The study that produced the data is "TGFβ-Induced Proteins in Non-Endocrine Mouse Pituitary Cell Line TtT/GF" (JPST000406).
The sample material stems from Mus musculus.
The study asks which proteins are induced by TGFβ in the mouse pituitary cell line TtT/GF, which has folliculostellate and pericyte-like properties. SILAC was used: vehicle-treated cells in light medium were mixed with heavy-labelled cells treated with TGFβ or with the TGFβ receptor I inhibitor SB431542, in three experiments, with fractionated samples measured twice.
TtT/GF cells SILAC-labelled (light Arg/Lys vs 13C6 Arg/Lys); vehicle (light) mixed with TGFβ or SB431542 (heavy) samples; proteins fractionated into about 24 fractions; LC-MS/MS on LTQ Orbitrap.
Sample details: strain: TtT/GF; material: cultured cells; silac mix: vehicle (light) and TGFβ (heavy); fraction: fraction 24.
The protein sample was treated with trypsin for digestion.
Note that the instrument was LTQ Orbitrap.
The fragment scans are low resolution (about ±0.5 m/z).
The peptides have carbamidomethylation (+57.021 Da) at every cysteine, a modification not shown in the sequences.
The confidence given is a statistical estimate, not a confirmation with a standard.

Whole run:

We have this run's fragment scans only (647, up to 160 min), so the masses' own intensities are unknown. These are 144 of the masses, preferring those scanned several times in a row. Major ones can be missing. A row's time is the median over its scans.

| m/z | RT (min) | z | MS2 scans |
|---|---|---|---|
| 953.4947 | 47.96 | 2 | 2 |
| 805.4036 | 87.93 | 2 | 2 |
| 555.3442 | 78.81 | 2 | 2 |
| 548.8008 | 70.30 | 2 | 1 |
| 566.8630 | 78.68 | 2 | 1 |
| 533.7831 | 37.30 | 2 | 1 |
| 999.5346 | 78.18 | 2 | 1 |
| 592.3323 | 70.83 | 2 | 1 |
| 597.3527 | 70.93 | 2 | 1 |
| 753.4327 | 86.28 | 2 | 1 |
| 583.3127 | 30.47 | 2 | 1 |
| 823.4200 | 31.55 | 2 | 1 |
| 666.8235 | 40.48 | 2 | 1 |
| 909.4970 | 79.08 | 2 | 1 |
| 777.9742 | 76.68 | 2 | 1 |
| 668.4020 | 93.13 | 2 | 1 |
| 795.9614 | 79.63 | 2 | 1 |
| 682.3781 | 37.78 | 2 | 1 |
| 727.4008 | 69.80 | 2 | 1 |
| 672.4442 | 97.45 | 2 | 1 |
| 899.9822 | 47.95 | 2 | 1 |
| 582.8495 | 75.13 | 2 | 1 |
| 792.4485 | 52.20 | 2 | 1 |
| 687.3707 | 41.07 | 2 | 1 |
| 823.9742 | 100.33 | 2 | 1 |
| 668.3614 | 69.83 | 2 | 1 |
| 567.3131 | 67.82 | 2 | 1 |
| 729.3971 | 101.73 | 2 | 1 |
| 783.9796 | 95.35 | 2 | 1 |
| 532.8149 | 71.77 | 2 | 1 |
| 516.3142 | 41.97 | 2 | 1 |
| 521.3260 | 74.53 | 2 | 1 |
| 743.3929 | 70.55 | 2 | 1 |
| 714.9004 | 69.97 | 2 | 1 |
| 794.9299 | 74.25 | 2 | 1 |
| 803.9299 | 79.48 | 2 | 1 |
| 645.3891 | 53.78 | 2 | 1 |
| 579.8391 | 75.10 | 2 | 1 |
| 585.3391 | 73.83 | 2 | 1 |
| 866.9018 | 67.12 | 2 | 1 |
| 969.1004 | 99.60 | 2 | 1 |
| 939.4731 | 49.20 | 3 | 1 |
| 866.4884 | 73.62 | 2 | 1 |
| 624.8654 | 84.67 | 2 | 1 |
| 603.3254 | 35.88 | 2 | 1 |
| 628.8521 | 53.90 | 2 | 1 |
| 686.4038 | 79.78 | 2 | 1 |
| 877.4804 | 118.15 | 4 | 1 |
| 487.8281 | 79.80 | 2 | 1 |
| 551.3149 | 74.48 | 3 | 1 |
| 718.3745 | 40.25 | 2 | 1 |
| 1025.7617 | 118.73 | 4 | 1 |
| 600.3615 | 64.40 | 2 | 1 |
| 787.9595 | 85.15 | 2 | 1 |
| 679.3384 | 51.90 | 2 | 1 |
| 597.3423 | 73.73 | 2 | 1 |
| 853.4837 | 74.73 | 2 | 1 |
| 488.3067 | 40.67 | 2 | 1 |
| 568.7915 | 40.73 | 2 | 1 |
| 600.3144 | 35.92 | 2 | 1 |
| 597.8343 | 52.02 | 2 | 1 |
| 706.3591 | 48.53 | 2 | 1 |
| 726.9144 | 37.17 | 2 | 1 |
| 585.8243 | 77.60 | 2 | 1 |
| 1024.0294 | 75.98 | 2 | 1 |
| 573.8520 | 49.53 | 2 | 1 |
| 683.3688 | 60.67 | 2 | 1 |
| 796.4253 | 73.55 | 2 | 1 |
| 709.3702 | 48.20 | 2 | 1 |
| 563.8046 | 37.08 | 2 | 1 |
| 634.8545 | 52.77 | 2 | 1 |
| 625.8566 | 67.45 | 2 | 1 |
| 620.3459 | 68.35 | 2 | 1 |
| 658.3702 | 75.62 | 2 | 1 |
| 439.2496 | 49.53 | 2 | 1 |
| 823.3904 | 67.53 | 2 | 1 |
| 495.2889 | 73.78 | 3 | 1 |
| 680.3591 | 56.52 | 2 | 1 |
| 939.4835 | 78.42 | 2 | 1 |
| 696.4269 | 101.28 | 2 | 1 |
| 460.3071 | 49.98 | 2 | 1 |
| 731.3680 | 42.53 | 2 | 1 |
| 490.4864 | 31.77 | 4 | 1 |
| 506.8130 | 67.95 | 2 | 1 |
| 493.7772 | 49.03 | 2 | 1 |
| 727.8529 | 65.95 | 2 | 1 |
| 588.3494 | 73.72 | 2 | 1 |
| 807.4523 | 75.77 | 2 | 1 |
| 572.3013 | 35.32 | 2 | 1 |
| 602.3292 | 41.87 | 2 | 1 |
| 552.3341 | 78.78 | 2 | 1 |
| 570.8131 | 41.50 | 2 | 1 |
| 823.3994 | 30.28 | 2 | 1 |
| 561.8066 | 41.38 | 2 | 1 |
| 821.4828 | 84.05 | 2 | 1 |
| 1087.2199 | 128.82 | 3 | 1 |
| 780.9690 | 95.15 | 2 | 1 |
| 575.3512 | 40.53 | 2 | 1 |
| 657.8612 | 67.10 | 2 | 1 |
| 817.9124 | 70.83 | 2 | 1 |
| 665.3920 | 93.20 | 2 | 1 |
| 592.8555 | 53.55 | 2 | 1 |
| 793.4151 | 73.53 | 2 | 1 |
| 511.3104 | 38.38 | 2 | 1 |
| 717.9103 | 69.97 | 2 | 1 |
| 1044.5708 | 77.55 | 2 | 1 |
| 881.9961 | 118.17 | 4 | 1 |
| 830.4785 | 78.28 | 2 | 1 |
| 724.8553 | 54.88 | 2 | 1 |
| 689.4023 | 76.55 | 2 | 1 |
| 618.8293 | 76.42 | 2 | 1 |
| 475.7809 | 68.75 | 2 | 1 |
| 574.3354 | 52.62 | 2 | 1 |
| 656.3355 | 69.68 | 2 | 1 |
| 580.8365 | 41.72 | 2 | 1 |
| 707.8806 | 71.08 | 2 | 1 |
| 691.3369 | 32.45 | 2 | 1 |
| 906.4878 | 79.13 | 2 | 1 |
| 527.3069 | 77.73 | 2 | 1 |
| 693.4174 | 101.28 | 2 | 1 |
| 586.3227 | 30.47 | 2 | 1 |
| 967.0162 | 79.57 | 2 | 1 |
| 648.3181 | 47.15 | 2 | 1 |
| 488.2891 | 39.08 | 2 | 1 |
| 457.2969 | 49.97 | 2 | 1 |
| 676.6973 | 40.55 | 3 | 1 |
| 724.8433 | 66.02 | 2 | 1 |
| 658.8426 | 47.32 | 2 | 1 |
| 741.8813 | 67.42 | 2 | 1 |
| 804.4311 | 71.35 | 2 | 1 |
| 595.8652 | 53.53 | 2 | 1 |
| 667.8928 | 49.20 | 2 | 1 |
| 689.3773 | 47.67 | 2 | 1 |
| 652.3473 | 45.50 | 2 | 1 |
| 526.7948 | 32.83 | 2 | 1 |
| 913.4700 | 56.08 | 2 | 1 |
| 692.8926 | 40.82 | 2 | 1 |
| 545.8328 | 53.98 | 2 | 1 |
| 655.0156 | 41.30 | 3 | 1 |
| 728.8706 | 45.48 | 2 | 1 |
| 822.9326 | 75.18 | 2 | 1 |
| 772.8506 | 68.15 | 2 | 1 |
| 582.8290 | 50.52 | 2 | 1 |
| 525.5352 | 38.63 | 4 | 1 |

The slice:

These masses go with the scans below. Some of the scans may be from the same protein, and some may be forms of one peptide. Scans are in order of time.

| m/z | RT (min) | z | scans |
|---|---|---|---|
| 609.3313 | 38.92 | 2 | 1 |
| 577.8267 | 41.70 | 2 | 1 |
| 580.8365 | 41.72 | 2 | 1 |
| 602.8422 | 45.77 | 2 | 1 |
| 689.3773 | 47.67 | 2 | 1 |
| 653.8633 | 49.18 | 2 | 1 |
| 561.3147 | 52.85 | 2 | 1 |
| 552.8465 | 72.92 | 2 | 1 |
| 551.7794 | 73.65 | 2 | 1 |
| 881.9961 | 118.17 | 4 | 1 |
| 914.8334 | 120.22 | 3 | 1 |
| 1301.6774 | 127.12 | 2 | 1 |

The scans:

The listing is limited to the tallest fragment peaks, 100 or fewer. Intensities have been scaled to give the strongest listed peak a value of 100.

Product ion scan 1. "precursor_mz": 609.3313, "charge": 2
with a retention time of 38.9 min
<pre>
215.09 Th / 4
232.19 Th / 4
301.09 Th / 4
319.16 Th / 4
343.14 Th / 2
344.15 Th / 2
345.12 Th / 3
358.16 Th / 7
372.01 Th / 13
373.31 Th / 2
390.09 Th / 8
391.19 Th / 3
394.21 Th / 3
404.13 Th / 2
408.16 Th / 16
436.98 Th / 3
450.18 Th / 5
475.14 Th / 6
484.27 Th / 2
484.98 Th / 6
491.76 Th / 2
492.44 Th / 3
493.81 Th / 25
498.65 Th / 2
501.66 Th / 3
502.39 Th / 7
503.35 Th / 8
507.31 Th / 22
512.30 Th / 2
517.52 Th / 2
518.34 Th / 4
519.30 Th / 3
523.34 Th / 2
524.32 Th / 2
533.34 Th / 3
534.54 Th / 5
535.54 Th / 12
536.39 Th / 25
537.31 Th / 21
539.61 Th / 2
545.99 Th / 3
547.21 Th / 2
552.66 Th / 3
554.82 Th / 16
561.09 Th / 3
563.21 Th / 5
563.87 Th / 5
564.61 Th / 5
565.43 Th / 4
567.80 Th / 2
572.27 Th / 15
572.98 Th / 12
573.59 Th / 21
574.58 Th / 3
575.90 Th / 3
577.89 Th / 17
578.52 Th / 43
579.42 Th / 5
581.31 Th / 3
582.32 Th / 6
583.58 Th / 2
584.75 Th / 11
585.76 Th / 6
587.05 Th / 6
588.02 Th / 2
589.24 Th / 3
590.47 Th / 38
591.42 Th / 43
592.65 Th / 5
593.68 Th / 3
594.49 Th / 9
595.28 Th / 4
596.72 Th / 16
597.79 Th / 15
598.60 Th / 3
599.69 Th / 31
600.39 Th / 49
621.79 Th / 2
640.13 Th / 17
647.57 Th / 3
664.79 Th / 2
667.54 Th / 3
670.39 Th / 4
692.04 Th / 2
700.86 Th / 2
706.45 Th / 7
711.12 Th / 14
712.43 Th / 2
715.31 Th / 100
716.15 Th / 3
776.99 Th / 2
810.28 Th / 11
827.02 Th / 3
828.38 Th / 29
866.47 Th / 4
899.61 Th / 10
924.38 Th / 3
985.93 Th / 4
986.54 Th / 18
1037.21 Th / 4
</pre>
Explained peaks: 408.16 is y3 +NLR(+6); 507.31 is y4 +V; 578.52 is y5 +A; 715.31 is y6 +H; 828.38 is y7 +I; 899.61 is y8 +A; 986.54 is y9 +S; 493.81 is y9^2; 573.59 is y10^2 +C; 640.13 is b6; 711.12 is b7 +A; 810.28 is b8 +V; 924.38 is b9 +N; 301.09 is b3-H2O; 372.01 is b4-H2O; 600.39 is prec-H2O^2; 579.42 is y5 13C; 716.15 is y6 13C
Proposed sequence: ACSAIHAVNLR(+6) (99%)

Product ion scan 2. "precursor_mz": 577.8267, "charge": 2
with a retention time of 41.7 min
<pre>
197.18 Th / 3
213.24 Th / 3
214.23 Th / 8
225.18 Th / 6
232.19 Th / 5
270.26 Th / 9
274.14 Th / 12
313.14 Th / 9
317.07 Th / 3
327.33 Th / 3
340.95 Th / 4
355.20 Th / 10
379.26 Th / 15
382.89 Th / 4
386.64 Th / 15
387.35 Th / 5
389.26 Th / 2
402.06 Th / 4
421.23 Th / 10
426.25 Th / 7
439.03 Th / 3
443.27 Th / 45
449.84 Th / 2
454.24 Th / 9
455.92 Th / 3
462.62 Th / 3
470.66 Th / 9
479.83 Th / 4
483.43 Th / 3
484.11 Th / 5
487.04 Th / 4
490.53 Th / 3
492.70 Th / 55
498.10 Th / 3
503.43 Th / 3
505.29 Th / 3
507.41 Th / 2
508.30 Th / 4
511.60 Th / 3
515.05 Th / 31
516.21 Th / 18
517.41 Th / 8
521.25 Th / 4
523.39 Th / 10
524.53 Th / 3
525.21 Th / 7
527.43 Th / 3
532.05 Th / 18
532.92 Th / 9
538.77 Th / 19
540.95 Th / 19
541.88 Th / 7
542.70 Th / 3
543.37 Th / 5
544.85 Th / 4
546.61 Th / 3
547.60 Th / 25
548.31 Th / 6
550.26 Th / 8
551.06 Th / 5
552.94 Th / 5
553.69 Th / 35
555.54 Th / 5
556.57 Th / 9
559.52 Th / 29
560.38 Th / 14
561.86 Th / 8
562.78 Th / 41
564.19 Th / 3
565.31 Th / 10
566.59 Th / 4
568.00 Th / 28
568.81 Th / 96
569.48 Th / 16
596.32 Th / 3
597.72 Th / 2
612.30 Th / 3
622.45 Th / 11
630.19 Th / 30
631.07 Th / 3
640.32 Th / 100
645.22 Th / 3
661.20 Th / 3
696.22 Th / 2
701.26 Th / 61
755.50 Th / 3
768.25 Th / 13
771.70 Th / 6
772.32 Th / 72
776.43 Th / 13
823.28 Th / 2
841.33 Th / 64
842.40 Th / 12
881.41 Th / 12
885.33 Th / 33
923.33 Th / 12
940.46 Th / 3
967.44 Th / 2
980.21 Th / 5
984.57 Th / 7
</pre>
Explained peaks: 232.19 is y2 +GR; 379.26 is y3 +F; 516.21 is y4 +H; 630.19 is y5 +N; 701.26 is y6 +A; 772.32 is y7 +A; 386.64 is y7^2; 885.33 is y8 +L; 443.27 is y8^2; 984.57 is y9 +V; 492.70 is y9^2; 270.26 is b3 +AVV; 454.24 is b5 +LA; 525.21 is b6 +A; 776.43 is b8 +NH; 923.33 is b9 +F; 967.44 is y9-NH3; 355.20 is a4; 426.25 is a5; 568.81 is prec-H2O^2; 631.07 is y5 13C
Proposed sequence: AVVLAANHFGR (99%)

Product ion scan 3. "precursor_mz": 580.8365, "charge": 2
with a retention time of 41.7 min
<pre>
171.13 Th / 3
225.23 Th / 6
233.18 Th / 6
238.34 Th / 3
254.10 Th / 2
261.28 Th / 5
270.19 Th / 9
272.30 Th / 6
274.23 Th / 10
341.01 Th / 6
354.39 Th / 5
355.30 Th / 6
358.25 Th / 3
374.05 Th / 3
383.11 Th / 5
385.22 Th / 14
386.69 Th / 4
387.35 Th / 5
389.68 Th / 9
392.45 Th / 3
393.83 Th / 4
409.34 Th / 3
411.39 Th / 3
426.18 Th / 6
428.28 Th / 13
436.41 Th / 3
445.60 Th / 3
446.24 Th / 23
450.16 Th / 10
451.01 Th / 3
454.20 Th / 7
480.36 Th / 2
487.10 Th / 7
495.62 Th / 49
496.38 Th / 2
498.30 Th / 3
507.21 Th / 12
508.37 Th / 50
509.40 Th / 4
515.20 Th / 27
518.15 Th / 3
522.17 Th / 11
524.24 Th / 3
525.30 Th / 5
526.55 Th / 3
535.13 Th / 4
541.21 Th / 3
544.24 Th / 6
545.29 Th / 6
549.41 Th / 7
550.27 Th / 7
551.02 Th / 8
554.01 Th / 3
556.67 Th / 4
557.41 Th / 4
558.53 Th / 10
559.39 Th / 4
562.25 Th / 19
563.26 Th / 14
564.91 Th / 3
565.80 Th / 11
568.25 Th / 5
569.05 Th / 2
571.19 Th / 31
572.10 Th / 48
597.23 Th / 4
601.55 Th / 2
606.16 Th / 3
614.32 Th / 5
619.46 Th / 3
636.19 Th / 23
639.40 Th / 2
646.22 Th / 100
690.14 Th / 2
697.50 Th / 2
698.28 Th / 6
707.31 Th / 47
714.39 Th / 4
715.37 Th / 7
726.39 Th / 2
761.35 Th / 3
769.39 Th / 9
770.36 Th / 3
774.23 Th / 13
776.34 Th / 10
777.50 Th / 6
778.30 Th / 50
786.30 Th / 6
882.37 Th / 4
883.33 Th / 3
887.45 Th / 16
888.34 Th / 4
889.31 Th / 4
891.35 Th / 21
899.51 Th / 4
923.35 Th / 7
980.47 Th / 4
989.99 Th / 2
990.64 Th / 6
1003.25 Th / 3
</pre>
Compared with scan 2, the neutral mass is about 6.02 Da heavier. Shared peaks include scan 2's b3, b5, b6, b8 and b9. Moved by the same mass: scan 2's y3 to 385.22, y4 to 522.17, y5 to 636.19, y6 to 707.31, y7 to 778.30.
Explained peaks: 385.22 is y3 +FGR(+6); 522.17 is y4 +H; 636.19 is y5 +N; 707.31 is y6 +A; 778.30 is y7 +A; 389.68 is y7^2; 891.35 is y8 +L; 446.24 is y8^2; 495.62 is y9^2 +V; 270.19 is b3 +AVV; 383.11 is b4 +L; 454.20 is b5 +A; 525.30 is b6 +A; 776.34 is b8 +NH; 923.35 is b9 +F; 980.47 is b10 +G; 507.21 is b6-H2O; 572.10 is prec-H2O^2; 777.50 is b8 13C
Proposed sequence: AVVLAANHFGR(+6) (99%)

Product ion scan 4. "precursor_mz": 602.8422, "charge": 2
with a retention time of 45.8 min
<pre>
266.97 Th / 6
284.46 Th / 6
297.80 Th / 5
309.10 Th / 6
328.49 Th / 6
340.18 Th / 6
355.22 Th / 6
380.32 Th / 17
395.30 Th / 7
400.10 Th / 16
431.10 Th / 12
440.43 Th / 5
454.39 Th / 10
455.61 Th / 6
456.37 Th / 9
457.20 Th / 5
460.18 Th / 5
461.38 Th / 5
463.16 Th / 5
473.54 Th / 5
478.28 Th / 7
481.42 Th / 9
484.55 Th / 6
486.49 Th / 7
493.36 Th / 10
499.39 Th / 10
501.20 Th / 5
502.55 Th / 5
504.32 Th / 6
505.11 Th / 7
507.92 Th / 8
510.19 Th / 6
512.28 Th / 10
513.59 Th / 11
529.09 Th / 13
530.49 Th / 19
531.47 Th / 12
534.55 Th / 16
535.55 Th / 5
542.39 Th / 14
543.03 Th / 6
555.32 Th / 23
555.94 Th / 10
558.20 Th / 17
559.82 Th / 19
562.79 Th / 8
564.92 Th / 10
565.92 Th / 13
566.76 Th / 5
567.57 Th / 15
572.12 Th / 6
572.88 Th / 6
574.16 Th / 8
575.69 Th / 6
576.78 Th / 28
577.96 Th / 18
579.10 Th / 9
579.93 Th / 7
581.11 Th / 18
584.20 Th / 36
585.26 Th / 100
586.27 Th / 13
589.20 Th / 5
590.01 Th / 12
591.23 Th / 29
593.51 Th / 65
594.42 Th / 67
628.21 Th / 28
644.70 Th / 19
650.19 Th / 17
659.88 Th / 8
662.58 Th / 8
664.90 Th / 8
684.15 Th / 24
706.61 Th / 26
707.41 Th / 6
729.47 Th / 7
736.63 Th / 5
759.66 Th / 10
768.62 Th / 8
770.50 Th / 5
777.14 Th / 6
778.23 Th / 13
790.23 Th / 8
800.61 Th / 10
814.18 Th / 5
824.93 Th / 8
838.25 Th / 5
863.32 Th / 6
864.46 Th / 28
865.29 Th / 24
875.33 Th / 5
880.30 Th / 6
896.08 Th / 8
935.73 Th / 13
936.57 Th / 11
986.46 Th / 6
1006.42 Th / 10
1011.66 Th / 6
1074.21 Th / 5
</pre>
Explained peaks: 380.32 is y4; 493.36 is y5 +L; 706.61 is y7 +VN; 864.46 is y9 +SA; 935.73 is y10 +A; 499.39 is b6; 481.42 is b6-H2O; 593.51 is prec-H2O^2; 707.41 is y7 13C
Proposed sequence: TPAASAVNLAGAR(+6) (99%)

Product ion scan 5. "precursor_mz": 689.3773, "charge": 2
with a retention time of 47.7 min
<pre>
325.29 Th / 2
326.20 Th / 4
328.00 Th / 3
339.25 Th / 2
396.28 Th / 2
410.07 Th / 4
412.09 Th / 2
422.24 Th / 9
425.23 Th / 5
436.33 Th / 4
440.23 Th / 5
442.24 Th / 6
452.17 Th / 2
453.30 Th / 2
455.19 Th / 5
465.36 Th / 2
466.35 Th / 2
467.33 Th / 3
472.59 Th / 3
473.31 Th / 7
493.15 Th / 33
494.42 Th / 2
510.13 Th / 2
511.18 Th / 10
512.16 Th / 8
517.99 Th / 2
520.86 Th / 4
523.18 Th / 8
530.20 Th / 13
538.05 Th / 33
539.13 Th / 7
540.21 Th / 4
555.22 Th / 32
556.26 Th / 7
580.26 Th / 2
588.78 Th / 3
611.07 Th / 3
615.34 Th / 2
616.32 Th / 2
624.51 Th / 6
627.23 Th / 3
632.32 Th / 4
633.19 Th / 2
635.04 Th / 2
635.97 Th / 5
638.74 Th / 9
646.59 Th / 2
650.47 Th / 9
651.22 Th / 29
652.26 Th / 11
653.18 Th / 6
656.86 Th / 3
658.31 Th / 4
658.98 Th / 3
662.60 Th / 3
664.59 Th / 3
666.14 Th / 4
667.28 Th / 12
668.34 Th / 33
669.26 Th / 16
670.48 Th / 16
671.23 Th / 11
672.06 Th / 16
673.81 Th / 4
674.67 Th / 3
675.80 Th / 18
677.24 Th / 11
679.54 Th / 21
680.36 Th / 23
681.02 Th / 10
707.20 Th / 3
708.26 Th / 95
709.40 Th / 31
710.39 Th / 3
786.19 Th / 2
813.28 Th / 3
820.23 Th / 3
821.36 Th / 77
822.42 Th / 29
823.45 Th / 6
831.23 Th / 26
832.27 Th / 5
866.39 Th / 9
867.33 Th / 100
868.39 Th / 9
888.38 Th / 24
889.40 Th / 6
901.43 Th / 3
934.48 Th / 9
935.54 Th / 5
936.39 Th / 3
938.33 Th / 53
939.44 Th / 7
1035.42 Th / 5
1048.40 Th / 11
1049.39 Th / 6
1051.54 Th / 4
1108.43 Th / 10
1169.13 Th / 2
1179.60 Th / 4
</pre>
Explained peaks: 442.24 is y4; 555.22 is y5 +L; 669.26 is y6 +N; 867.33 is y8 +PT; 938.33 is y9 +A; 1051.54 is y10 +L; 1108.43 is y11 +G; 638.74 is y13^2 +PA; 440.23 is b5; 511.18 is b6 +A; 651.22 is y6-H2O; 422.24 is b5-H2O; 493.15 is b6-H2O; 680.36 is prec-H2O^2; 556.26 is y5 13C; 868.39 is y8 13C; 939.44 is y9 13C
Proposed sequence: TPAGLAPTNLSSSR(+6) (99%)

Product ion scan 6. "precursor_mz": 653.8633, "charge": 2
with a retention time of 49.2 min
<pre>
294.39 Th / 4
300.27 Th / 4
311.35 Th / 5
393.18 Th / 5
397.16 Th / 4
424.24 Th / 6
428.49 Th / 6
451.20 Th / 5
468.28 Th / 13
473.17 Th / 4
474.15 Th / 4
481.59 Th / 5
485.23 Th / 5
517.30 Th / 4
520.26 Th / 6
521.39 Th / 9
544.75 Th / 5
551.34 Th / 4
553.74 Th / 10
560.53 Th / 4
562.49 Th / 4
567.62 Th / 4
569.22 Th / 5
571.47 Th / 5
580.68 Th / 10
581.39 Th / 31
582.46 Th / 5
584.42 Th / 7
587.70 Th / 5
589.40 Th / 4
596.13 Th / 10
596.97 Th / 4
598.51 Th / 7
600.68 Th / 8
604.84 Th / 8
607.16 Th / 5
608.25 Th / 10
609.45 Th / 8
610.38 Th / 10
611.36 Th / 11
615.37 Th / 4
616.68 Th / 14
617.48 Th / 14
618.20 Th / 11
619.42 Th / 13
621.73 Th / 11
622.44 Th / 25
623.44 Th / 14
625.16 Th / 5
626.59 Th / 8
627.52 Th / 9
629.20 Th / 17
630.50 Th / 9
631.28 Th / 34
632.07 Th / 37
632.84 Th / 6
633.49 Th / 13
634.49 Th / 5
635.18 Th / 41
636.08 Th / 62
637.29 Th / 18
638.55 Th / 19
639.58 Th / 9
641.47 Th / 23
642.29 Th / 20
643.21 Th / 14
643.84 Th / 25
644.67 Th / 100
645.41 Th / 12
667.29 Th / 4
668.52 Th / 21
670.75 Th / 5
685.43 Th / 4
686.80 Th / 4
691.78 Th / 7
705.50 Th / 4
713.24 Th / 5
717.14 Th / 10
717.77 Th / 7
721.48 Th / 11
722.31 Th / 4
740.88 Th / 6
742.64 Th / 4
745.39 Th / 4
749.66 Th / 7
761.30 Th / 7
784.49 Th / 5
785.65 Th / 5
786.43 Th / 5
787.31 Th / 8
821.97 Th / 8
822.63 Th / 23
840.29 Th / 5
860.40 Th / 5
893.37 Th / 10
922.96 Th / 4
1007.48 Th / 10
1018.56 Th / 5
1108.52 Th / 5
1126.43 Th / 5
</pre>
Explained peaks: 294.39 is y2 +LR(+6); 393.18 is y3 +V; 521.39 is y4 +Q; 622.44 is y5 +T; 721.48 is y6 +V; 822.63 is y7 +T; 893.37 is y8 +A; 1007.48 is y9 +N; 300.27 is b4; 485.23 is b6 +NA; 685.43 is b8 +TV; 786.43 is b9 +T; 397.16 is b5-NH3; 468.28 is b6-NH3; 569.22 is b7-NH3; 667.29 is b8-H2O; 1108.52 is b12-H2O; 644.67 is prec-H2O^2; 722.31 is y6 13C
Proposed sequence: GGNANATVTQVLR(+6) (99%)

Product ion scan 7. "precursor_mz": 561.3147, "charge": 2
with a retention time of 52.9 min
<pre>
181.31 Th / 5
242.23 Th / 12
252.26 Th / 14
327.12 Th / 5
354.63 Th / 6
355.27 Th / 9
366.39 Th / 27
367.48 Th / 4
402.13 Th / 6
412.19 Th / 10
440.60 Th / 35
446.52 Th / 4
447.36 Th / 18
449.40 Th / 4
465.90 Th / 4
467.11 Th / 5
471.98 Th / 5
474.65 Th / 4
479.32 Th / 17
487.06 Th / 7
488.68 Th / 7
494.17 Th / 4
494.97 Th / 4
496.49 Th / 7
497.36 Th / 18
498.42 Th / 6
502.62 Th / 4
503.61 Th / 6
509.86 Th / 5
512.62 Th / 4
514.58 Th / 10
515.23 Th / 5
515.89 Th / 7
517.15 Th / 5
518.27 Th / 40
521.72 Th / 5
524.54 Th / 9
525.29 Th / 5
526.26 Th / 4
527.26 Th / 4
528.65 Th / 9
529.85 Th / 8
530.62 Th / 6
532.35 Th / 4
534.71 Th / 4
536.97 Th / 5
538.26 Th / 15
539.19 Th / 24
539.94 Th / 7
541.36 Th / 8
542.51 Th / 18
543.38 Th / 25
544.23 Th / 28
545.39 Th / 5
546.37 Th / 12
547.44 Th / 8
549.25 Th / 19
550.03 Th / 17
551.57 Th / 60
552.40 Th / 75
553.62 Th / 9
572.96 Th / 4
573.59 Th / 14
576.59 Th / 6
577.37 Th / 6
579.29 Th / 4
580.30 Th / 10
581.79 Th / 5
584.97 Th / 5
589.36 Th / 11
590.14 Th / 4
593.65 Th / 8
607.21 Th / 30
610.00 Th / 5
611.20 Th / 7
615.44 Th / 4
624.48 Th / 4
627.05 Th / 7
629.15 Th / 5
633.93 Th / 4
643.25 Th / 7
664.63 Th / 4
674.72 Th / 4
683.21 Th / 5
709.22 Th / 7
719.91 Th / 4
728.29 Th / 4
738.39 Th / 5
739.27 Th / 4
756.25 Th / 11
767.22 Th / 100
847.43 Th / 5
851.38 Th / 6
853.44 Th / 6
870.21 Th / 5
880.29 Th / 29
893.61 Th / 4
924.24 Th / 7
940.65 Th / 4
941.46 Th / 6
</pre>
Explained peaks: 252.26 is y2 +AR(+6); 366.39 is y3 +N; 479.32 is y4 +L; 607.21 is y5 +Q; 767.22 is y6 +C; 880.29 is y7 +I; 440.60 is y7^2; 242.23 is b3 +AGI; 355.27 is b4 +I; 515.23 is b5 +C; 643.25 is b6 +Q; 756.25 is b7 +L; 941.46 is b9 +NA; 738.39 is b7-H2O; 853.44 is b8-NH3; 497.36 is y8^2 or b5-H2O; 552.40 is prec-H2O^2; 367.48 is y3 13C
Proposed sequence: AGIICQLNAR(+6) (99%)

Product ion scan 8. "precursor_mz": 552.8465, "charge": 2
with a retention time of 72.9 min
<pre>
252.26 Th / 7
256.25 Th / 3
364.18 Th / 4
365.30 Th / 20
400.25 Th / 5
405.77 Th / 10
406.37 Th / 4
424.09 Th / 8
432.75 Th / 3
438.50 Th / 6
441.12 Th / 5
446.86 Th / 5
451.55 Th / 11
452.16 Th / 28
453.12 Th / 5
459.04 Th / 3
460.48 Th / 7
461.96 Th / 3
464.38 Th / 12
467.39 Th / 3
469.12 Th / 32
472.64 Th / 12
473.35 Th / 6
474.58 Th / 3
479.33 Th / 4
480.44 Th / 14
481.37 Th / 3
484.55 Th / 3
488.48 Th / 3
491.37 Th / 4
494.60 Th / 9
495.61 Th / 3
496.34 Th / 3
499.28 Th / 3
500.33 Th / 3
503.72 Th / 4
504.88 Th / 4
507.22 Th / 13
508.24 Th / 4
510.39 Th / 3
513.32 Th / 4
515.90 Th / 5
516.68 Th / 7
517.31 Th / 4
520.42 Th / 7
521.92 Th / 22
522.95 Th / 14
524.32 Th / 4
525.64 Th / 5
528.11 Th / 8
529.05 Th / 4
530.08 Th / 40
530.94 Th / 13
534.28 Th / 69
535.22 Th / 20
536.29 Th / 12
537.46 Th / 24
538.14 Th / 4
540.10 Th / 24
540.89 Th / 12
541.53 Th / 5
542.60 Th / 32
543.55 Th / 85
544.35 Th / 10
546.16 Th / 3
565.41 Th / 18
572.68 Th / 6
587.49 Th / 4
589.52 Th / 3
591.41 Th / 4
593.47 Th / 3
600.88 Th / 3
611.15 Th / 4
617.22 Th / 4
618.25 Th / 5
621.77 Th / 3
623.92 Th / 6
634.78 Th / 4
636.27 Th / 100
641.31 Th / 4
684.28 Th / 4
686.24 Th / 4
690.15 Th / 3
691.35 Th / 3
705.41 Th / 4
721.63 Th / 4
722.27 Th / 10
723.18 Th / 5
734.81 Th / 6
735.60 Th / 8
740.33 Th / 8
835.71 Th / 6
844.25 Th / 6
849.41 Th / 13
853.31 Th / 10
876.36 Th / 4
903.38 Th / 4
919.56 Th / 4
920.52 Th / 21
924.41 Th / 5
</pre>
Explained peaks: 365.30 is y3 +LAR(+6); 464.38 is y4 +V; 565.41 is y5 +T; 636.27 is y6 +A; 849.41 is y8 +NV; 920.52 is y9 +A; 256.25 is b3 +ALA; 469.12 is b5 +NV; 540.10 is b6 +A; 641.31 is b7 +T; 740.33 is b8 +V; 853.31 is b9 +L; 924.41 is b10 +A; 452.16 is b5-NH3; 722.27 is b8-H2O; 543.55 is prec-H2O^2; 453.12 is b5-NH3 13C; 723.18 is b8-H2O 13C
Proposed sequence: ALANVATVLAR(+6) (99%)

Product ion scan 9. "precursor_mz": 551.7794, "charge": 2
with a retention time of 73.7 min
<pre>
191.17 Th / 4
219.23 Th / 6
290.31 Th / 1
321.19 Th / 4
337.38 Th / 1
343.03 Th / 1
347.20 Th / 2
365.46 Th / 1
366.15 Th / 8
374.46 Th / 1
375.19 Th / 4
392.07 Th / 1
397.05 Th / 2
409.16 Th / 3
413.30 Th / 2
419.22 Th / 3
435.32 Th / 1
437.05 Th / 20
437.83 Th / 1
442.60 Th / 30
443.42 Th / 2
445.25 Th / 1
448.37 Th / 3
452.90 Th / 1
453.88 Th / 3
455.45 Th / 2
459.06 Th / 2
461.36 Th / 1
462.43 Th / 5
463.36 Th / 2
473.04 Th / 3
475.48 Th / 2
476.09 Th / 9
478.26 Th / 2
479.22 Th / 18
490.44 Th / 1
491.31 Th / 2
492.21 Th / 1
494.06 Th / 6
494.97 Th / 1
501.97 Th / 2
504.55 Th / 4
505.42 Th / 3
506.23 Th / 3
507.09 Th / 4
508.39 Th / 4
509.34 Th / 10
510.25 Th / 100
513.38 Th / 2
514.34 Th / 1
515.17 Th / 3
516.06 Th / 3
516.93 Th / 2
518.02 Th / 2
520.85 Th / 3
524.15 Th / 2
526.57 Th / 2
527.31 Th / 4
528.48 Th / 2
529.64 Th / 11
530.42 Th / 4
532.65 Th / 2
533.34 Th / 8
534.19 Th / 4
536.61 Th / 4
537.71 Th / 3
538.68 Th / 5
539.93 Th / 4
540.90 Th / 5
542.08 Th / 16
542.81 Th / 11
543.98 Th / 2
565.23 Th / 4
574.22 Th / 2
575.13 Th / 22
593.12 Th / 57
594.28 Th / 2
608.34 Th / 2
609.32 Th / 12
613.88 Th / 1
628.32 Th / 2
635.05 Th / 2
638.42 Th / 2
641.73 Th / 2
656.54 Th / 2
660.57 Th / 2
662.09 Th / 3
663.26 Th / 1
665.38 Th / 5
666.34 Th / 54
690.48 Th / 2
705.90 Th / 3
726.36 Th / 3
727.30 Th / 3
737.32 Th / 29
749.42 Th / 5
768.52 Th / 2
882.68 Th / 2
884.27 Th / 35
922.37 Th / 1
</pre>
Explained peaks: 413.30 is y3 +TMR(+6); 510.25 is y4 +P; 609.32 is y5 +V; 666.34 is y6 +G; 737.32 is y7 +A; 884.27 is y8 +F; 442.60 is y8^2; 366.15 is b3 +SMF; 437.05 is b4 +A; 494.06 is b5 +G; 593.12 is b6 +V; 419.22 is b4-H2O; 476.09 is b5-H2O; 575.13 is b6-H2O; 191.17 is a2; 409.16 is a4; 542.81 is prec-H2O^2; 494.97 is b5 13C; 594.28 is b6 13C
Proposed sequence: SMFAGVPTMR(+6) (99%)

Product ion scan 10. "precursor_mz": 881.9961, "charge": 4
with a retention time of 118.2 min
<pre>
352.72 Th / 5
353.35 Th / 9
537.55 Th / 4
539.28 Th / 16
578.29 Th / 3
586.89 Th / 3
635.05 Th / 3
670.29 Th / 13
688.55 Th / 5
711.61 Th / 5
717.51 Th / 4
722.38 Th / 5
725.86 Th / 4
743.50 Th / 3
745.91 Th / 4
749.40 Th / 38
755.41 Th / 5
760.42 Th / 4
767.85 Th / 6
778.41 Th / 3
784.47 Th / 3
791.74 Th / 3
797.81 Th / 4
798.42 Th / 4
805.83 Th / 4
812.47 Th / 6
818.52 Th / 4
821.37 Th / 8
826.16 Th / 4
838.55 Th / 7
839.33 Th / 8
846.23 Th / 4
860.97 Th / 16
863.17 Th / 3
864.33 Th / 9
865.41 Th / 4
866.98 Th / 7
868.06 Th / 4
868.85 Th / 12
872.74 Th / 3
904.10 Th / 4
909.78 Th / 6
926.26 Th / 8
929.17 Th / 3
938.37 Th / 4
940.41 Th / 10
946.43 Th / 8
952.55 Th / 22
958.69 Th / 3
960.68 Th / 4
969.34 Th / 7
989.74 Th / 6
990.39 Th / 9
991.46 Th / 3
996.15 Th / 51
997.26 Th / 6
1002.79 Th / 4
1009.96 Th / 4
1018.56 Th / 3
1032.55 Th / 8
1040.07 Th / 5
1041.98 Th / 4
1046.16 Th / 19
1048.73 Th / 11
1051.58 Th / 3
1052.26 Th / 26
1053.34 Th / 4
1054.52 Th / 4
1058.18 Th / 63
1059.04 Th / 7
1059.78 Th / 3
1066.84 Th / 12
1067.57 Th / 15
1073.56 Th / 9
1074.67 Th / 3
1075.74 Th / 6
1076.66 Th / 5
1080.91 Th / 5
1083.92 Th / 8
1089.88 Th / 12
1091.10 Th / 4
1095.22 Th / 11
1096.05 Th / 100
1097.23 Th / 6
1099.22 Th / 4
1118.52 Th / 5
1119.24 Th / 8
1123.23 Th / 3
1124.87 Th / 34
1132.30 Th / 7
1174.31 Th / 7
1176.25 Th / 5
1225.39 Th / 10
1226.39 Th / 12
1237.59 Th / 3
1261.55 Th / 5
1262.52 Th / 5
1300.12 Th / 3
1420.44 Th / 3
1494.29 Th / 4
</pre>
Explained peaks: 353.35 is y3 +ISK(+6); 539.28 is y4 +W; 670.29 is y5 +M; 798.42 is y6 +Q; 1073.56 is y8 +FQ; 1261.55 is y10 +ST; 940.41 is b17^2; 1176.25 is b22^2; 996.15 is b27^3; 1058.18 is b28^3 +W; 1096.05 is b29^3 +I; 1124.87 is b30^3 +S; 1067.57 is b20-NH3^2 or b20-H2O^2; 1074.67 is y8 13C; 1262.52 is y10 13C
Proposed sequence: IIAPPER(+6)K(+6)YSVWIGGSILASLSTFQQMWISK(+6) (98%)

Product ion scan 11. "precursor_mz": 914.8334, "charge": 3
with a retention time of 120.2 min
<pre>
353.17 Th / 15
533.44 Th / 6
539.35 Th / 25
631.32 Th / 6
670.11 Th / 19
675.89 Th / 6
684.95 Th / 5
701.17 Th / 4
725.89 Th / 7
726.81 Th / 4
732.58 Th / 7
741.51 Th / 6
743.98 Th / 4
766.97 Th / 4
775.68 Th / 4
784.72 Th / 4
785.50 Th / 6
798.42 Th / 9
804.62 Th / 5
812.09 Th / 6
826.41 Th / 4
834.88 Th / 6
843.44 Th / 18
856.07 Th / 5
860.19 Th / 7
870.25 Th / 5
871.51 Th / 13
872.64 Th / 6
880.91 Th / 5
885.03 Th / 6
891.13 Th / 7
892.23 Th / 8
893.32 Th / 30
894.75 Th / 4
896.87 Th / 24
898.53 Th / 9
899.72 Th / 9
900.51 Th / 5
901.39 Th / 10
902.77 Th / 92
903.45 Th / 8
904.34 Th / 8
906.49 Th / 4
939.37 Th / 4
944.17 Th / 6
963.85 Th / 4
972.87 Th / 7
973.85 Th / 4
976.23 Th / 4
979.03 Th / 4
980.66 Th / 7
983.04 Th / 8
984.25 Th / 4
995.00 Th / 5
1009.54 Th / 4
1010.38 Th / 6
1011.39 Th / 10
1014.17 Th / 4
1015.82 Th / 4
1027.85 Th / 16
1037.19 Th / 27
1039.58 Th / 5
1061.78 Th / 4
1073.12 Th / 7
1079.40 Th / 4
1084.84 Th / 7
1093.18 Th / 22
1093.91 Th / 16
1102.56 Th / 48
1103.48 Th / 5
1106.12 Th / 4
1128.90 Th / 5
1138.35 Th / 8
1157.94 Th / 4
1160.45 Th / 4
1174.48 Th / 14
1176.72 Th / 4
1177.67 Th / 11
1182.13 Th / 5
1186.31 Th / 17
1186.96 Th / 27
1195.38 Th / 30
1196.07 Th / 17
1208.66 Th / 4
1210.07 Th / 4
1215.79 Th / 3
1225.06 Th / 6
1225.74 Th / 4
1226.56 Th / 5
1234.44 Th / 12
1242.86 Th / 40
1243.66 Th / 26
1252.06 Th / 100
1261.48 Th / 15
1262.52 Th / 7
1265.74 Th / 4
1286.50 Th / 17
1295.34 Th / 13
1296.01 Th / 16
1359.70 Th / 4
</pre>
Relative to scan 10, this peptide measures about 782.48 Da lighter. Shared peaks include that scan's y3, y4, y6 and y10.
Explained peaks: 353.17 is y3 +ISK(+6); 539.35 is y4 +W; 798.42 is y6 +QM; 1174.48 is y9 +TFQ; 1261.48 is y10 +S; 766.97 is y13^2 +ASL; 684.95 is b13^2; 1102.56 is b20^2; 1195.38 is b21^2 +W; 1252.06 is b22^2 +I; 1242.86 is b22-H2O^2; 1286.50 is b23-H2O^2; 670.11 is y5 or b5; 1027.85 is b19-H2O^2 or y19-H2O^2; 1037.19 is y19^2 or b19^2; 1093.91 is b20-NH3^2 or b20-H2O^2; 1186.96 is b21-NH3^2 or b21-H2O^2; 1262.52 is y10 13C
Proposed sequence: K(+6)YSVWIGGSILASLSTFQQMWISK(+6) (98%)

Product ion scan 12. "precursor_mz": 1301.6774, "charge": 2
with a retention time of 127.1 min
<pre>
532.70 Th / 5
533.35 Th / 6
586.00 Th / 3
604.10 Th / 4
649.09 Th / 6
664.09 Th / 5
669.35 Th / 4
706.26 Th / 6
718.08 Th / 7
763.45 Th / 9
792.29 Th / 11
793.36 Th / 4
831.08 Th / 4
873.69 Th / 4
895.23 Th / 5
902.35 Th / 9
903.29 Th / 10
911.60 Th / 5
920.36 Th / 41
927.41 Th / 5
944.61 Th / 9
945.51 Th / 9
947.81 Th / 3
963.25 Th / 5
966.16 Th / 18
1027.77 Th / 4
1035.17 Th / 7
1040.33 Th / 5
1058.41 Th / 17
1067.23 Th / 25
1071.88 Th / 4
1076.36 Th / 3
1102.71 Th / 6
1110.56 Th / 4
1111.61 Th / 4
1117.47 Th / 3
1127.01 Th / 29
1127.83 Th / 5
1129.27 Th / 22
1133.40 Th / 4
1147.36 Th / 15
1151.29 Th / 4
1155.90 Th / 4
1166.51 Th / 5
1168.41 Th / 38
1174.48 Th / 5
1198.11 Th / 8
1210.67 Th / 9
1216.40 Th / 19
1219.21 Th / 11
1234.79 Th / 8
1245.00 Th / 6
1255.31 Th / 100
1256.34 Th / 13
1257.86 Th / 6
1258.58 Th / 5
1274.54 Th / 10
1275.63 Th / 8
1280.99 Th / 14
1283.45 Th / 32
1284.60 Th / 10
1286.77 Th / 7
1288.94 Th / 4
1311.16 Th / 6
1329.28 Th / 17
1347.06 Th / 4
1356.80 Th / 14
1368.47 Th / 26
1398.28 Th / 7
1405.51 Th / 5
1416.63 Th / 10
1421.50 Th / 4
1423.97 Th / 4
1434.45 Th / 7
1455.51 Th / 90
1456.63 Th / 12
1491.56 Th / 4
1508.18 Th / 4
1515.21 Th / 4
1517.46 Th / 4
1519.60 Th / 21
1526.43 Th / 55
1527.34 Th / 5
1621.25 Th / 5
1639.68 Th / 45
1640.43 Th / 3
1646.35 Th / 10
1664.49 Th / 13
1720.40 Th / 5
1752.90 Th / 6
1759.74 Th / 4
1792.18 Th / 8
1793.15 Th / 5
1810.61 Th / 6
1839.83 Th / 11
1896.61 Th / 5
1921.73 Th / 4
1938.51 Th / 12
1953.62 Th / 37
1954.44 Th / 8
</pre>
Explained peaks: 664.09 is y5; 792.29 is y6 +Q; 1067.23 is y8 +FQ; 1168.41 is y9 +T; 1255.31 is y10 +S; 1368.47 is y11 +L; 1455.51 is y12 +S; 1526.43 is y13 +A; 1639.68 is y14 +L; 1752.90 is y15 +I; 1839.83 is y16 +S; 1896.61 is y17 +G; 1953.62 is y18 +G; 1127.01 is y20^2 +WI; 649.09 is b5; 706.26 is b6 +G; 963.25 is b9 +GSI; 1076.36 is b10 +L; 1147.36 is b11 +A; 1434.45 is b14 +SLS; 1810.61 is b17 +TFQ; 902.35 is y7-H2O; 903.29 is y7-NH3; 1151.29 is y9-NH3; 1058.41 is b10-H2O; 1129.27 is b11-H2O; 1216.40 is b12-H2O; 1416.63 is b14-H2O; 1517.46 is b15-H2O; 1664.49 is b16-H2O; 1921.73 is b18-NH3; 920.36 is y7 or y16^2; 793.36 is y6 13C; 1256.34 is y10 13C; 1456.63 is y12 13C; 1527.34 is y13 13C; 1954.44 is y18 13C
Proposed sequence: YSVWIGGSILASLSTFQQMWISK (99%)

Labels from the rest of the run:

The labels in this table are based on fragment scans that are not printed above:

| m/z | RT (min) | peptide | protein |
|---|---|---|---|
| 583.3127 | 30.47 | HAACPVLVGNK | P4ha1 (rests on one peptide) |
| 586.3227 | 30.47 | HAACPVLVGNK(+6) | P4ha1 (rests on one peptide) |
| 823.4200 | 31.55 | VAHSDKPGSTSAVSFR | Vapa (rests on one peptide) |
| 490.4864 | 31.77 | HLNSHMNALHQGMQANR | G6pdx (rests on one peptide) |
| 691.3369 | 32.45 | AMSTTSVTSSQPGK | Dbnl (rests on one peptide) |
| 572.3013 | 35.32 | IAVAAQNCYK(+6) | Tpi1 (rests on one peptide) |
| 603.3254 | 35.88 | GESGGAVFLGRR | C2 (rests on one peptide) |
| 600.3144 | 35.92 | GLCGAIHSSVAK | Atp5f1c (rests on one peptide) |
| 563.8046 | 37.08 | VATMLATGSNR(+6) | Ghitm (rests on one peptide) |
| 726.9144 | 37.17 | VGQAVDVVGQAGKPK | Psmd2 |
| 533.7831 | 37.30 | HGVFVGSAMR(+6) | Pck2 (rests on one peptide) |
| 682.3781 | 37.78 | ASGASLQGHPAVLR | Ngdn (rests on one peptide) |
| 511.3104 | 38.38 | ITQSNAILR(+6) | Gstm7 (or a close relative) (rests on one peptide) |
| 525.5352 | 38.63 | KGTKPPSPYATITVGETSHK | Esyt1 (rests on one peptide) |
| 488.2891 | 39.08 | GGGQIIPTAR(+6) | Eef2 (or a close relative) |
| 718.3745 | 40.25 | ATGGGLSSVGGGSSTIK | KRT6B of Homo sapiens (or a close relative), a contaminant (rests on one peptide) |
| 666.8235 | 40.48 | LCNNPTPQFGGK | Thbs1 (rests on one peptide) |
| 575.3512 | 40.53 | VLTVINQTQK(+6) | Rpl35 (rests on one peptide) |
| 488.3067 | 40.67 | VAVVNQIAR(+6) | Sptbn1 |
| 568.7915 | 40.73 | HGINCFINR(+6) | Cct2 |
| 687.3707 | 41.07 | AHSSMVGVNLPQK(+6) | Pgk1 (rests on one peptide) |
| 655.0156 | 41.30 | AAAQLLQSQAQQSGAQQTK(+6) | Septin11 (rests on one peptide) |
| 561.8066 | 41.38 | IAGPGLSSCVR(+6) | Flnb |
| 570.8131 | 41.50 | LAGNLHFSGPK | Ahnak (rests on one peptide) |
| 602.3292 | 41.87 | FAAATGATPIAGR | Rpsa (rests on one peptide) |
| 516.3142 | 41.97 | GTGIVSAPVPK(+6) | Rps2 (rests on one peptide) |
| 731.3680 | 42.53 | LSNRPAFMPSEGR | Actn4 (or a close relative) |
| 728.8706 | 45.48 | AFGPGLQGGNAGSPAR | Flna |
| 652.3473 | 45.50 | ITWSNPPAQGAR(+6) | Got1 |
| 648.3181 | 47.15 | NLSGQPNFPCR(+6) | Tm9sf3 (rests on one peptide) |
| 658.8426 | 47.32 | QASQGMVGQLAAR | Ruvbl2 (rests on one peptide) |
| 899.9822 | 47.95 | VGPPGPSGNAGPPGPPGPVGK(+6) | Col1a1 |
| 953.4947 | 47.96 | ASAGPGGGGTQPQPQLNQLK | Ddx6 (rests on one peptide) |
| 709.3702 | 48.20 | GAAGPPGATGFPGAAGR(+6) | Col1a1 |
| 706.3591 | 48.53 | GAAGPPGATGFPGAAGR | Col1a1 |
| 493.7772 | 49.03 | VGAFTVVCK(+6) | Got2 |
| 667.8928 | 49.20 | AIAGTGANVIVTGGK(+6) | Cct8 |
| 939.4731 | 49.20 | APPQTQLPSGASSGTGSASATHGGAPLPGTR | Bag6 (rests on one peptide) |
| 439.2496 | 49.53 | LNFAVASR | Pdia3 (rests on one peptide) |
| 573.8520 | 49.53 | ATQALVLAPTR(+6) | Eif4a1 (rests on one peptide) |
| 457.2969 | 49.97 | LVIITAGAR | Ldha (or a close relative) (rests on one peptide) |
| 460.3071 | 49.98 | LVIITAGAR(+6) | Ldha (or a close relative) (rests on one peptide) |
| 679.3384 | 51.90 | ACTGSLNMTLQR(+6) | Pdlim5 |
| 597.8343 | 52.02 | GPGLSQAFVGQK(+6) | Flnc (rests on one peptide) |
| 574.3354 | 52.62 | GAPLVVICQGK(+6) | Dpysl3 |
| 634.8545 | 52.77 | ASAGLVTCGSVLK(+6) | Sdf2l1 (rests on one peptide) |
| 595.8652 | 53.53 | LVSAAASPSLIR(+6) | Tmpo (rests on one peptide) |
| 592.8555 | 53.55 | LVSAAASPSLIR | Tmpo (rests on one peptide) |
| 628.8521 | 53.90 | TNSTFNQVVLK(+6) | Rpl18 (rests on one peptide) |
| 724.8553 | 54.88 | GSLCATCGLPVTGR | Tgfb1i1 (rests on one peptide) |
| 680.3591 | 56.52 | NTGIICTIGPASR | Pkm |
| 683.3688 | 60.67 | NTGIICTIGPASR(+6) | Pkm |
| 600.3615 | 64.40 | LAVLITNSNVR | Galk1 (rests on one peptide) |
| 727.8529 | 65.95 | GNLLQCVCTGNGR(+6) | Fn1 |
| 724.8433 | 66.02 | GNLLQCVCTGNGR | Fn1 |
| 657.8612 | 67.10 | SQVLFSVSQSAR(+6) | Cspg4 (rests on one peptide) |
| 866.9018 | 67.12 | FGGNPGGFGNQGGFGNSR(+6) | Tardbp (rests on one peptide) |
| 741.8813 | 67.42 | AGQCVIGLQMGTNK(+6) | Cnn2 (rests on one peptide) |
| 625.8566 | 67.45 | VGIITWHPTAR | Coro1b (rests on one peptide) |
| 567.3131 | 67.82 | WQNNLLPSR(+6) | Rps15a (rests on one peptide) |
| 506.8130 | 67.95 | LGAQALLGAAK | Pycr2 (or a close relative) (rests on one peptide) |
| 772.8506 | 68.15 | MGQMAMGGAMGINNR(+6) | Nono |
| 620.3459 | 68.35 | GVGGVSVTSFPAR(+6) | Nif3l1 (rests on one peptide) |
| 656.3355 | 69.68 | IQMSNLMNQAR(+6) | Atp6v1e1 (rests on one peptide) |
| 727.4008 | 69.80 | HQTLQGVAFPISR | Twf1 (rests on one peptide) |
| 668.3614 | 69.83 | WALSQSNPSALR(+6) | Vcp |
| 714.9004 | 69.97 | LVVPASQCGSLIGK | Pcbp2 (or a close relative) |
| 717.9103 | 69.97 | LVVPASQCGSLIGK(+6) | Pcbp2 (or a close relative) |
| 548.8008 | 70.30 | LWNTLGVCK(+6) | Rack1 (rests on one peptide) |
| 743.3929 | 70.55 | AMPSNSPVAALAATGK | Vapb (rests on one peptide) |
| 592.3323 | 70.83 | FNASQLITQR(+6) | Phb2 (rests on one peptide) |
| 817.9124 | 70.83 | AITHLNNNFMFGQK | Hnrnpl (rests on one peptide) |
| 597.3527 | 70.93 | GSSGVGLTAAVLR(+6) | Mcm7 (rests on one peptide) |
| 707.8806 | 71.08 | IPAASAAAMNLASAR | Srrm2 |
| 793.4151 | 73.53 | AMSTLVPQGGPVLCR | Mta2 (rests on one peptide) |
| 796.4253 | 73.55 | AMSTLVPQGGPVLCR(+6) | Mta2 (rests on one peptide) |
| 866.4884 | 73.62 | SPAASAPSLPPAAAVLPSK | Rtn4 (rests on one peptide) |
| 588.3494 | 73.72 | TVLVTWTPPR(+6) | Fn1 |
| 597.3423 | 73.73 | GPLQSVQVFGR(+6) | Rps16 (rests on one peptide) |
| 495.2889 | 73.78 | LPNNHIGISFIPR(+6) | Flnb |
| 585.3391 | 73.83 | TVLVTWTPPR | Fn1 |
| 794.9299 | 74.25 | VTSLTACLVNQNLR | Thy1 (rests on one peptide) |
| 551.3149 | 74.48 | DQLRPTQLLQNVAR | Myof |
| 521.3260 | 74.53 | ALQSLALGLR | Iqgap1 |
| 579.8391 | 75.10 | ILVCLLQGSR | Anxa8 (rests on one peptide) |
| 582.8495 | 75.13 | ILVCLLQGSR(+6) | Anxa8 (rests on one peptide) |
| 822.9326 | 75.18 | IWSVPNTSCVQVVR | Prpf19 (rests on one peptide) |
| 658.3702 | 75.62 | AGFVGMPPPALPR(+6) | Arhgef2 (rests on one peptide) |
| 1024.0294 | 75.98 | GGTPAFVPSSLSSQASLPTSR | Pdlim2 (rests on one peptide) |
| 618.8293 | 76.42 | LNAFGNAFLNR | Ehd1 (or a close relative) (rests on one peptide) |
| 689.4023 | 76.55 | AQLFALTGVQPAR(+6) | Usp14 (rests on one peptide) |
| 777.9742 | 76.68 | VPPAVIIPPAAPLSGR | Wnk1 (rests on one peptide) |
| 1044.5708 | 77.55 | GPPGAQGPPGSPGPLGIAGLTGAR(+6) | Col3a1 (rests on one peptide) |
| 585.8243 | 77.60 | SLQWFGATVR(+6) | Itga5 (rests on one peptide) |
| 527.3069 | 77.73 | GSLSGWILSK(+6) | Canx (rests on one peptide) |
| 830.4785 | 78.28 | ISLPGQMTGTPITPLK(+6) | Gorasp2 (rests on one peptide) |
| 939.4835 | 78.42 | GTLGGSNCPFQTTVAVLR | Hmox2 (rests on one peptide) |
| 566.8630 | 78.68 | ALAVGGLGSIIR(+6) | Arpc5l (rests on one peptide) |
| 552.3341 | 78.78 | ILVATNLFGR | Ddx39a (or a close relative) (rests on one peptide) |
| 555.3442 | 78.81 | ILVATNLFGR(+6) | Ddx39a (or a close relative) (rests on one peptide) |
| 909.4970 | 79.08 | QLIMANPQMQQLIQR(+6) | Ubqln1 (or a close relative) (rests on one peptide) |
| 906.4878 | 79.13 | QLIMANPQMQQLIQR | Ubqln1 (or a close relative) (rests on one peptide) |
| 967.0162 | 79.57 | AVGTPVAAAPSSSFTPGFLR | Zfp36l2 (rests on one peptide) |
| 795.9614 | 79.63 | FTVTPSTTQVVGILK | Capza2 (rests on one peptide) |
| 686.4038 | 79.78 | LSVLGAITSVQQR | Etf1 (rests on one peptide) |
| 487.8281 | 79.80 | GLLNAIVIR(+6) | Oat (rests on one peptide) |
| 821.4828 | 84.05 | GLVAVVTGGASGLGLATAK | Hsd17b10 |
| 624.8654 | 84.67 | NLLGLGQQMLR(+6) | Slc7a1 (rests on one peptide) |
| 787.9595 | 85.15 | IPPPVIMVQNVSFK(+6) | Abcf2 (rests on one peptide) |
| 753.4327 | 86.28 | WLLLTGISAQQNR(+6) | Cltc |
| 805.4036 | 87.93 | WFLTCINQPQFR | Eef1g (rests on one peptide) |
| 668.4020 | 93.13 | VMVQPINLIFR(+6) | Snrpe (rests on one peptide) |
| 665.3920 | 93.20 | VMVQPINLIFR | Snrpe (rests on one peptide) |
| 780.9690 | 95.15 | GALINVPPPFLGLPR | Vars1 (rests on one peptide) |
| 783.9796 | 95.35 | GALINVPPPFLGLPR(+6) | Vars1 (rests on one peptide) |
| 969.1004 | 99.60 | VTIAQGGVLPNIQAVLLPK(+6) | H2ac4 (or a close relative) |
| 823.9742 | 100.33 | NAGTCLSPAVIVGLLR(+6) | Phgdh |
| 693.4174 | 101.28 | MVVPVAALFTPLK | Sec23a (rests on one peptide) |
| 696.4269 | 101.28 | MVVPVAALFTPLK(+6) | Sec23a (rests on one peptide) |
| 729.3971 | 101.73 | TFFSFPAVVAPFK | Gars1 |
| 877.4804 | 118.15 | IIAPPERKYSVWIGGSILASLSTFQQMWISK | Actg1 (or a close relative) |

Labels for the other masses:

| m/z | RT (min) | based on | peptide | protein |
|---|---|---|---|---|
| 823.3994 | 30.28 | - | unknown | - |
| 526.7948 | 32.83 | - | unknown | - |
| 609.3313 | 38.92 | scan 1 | ACSAIHAVNLR(+6) | Flii |
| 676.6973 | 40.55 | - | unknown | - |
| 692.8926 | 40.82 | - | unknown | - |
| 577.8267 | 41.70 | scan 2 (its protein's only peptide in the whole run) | AVVLAANHFGR | Nnt (rests on one peptide) |
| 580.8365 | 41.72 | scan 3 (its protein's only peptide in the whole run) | AVVLAANHFGR(+6) | Nnt (rests on one peptide) |
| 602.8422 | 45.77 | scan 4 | TPAASAVNLAGAR(+6) | Srrm2 |
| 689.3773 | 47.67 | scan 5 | TPAGLAPTNLSSSR(+6) | Srrm2 |
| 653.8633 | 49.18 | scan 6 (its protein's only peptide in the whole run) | GGNANATVTQVLR(+6) | Rpf2 (rests on one peptide) |
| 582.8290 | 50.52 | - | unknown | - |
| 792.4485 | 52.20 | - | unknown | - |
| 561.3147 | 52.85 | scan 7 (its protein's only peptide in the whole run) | AGIICQLNAR(+6) | Mcm4 (rests on one peptide) |
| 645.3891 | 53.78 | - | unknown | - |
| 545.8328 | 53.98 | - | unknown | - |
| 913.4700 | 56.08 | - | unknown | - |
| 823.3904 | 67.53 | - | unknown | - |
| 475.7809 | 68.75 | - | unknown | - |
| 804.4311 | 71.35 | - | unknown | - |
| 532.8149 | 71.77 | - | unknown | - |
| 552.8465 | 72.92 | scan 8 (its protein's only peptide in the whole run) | ALANVATVLAR(+6) | Ncstn (rests on one peptide) |
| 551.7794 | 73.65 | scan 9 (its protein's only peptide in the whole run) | SMFAGVPTMR(+6) | Surf4 (rests on one peptide) |
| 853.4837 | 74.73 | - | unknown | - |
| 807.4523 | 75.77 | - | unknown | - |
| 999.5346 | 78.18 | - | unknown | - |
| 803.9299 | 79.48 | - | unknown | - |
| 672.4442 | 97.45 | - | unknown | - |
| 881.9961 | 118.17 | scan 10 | IIAPPER(+6)K(+6)YSVWIGGSILASLSTFQQMWISK(+6) | Actg1 (or a close relative) |
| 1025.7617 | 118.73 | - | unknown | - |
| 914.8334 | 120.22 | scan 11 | K(+6)YSVWIGGSILASLSTFQQMWISK(+6) | Actg1 (or a close relative) |
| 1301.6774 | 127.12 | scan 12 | YSVWIGGSILASLSTFQQMWISK | Actg1 (or a close relative) |
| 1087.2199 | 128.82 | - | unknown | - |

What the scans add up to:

- Scans 4 and 5: 2 peptides of Serine/arginine repetitive matrix protein 2 (Srrm2, Q8BTI8). These scans cover residues 2241-2253 and 2310-2323 of its 2703 residues.
- Scans 10, 11 and 12: 3 peptides of Actin, cytoplasmic 2 (Actg1, P63260). These scans cover residues 329-359 of its 375 residues. Each could also come from a close relative.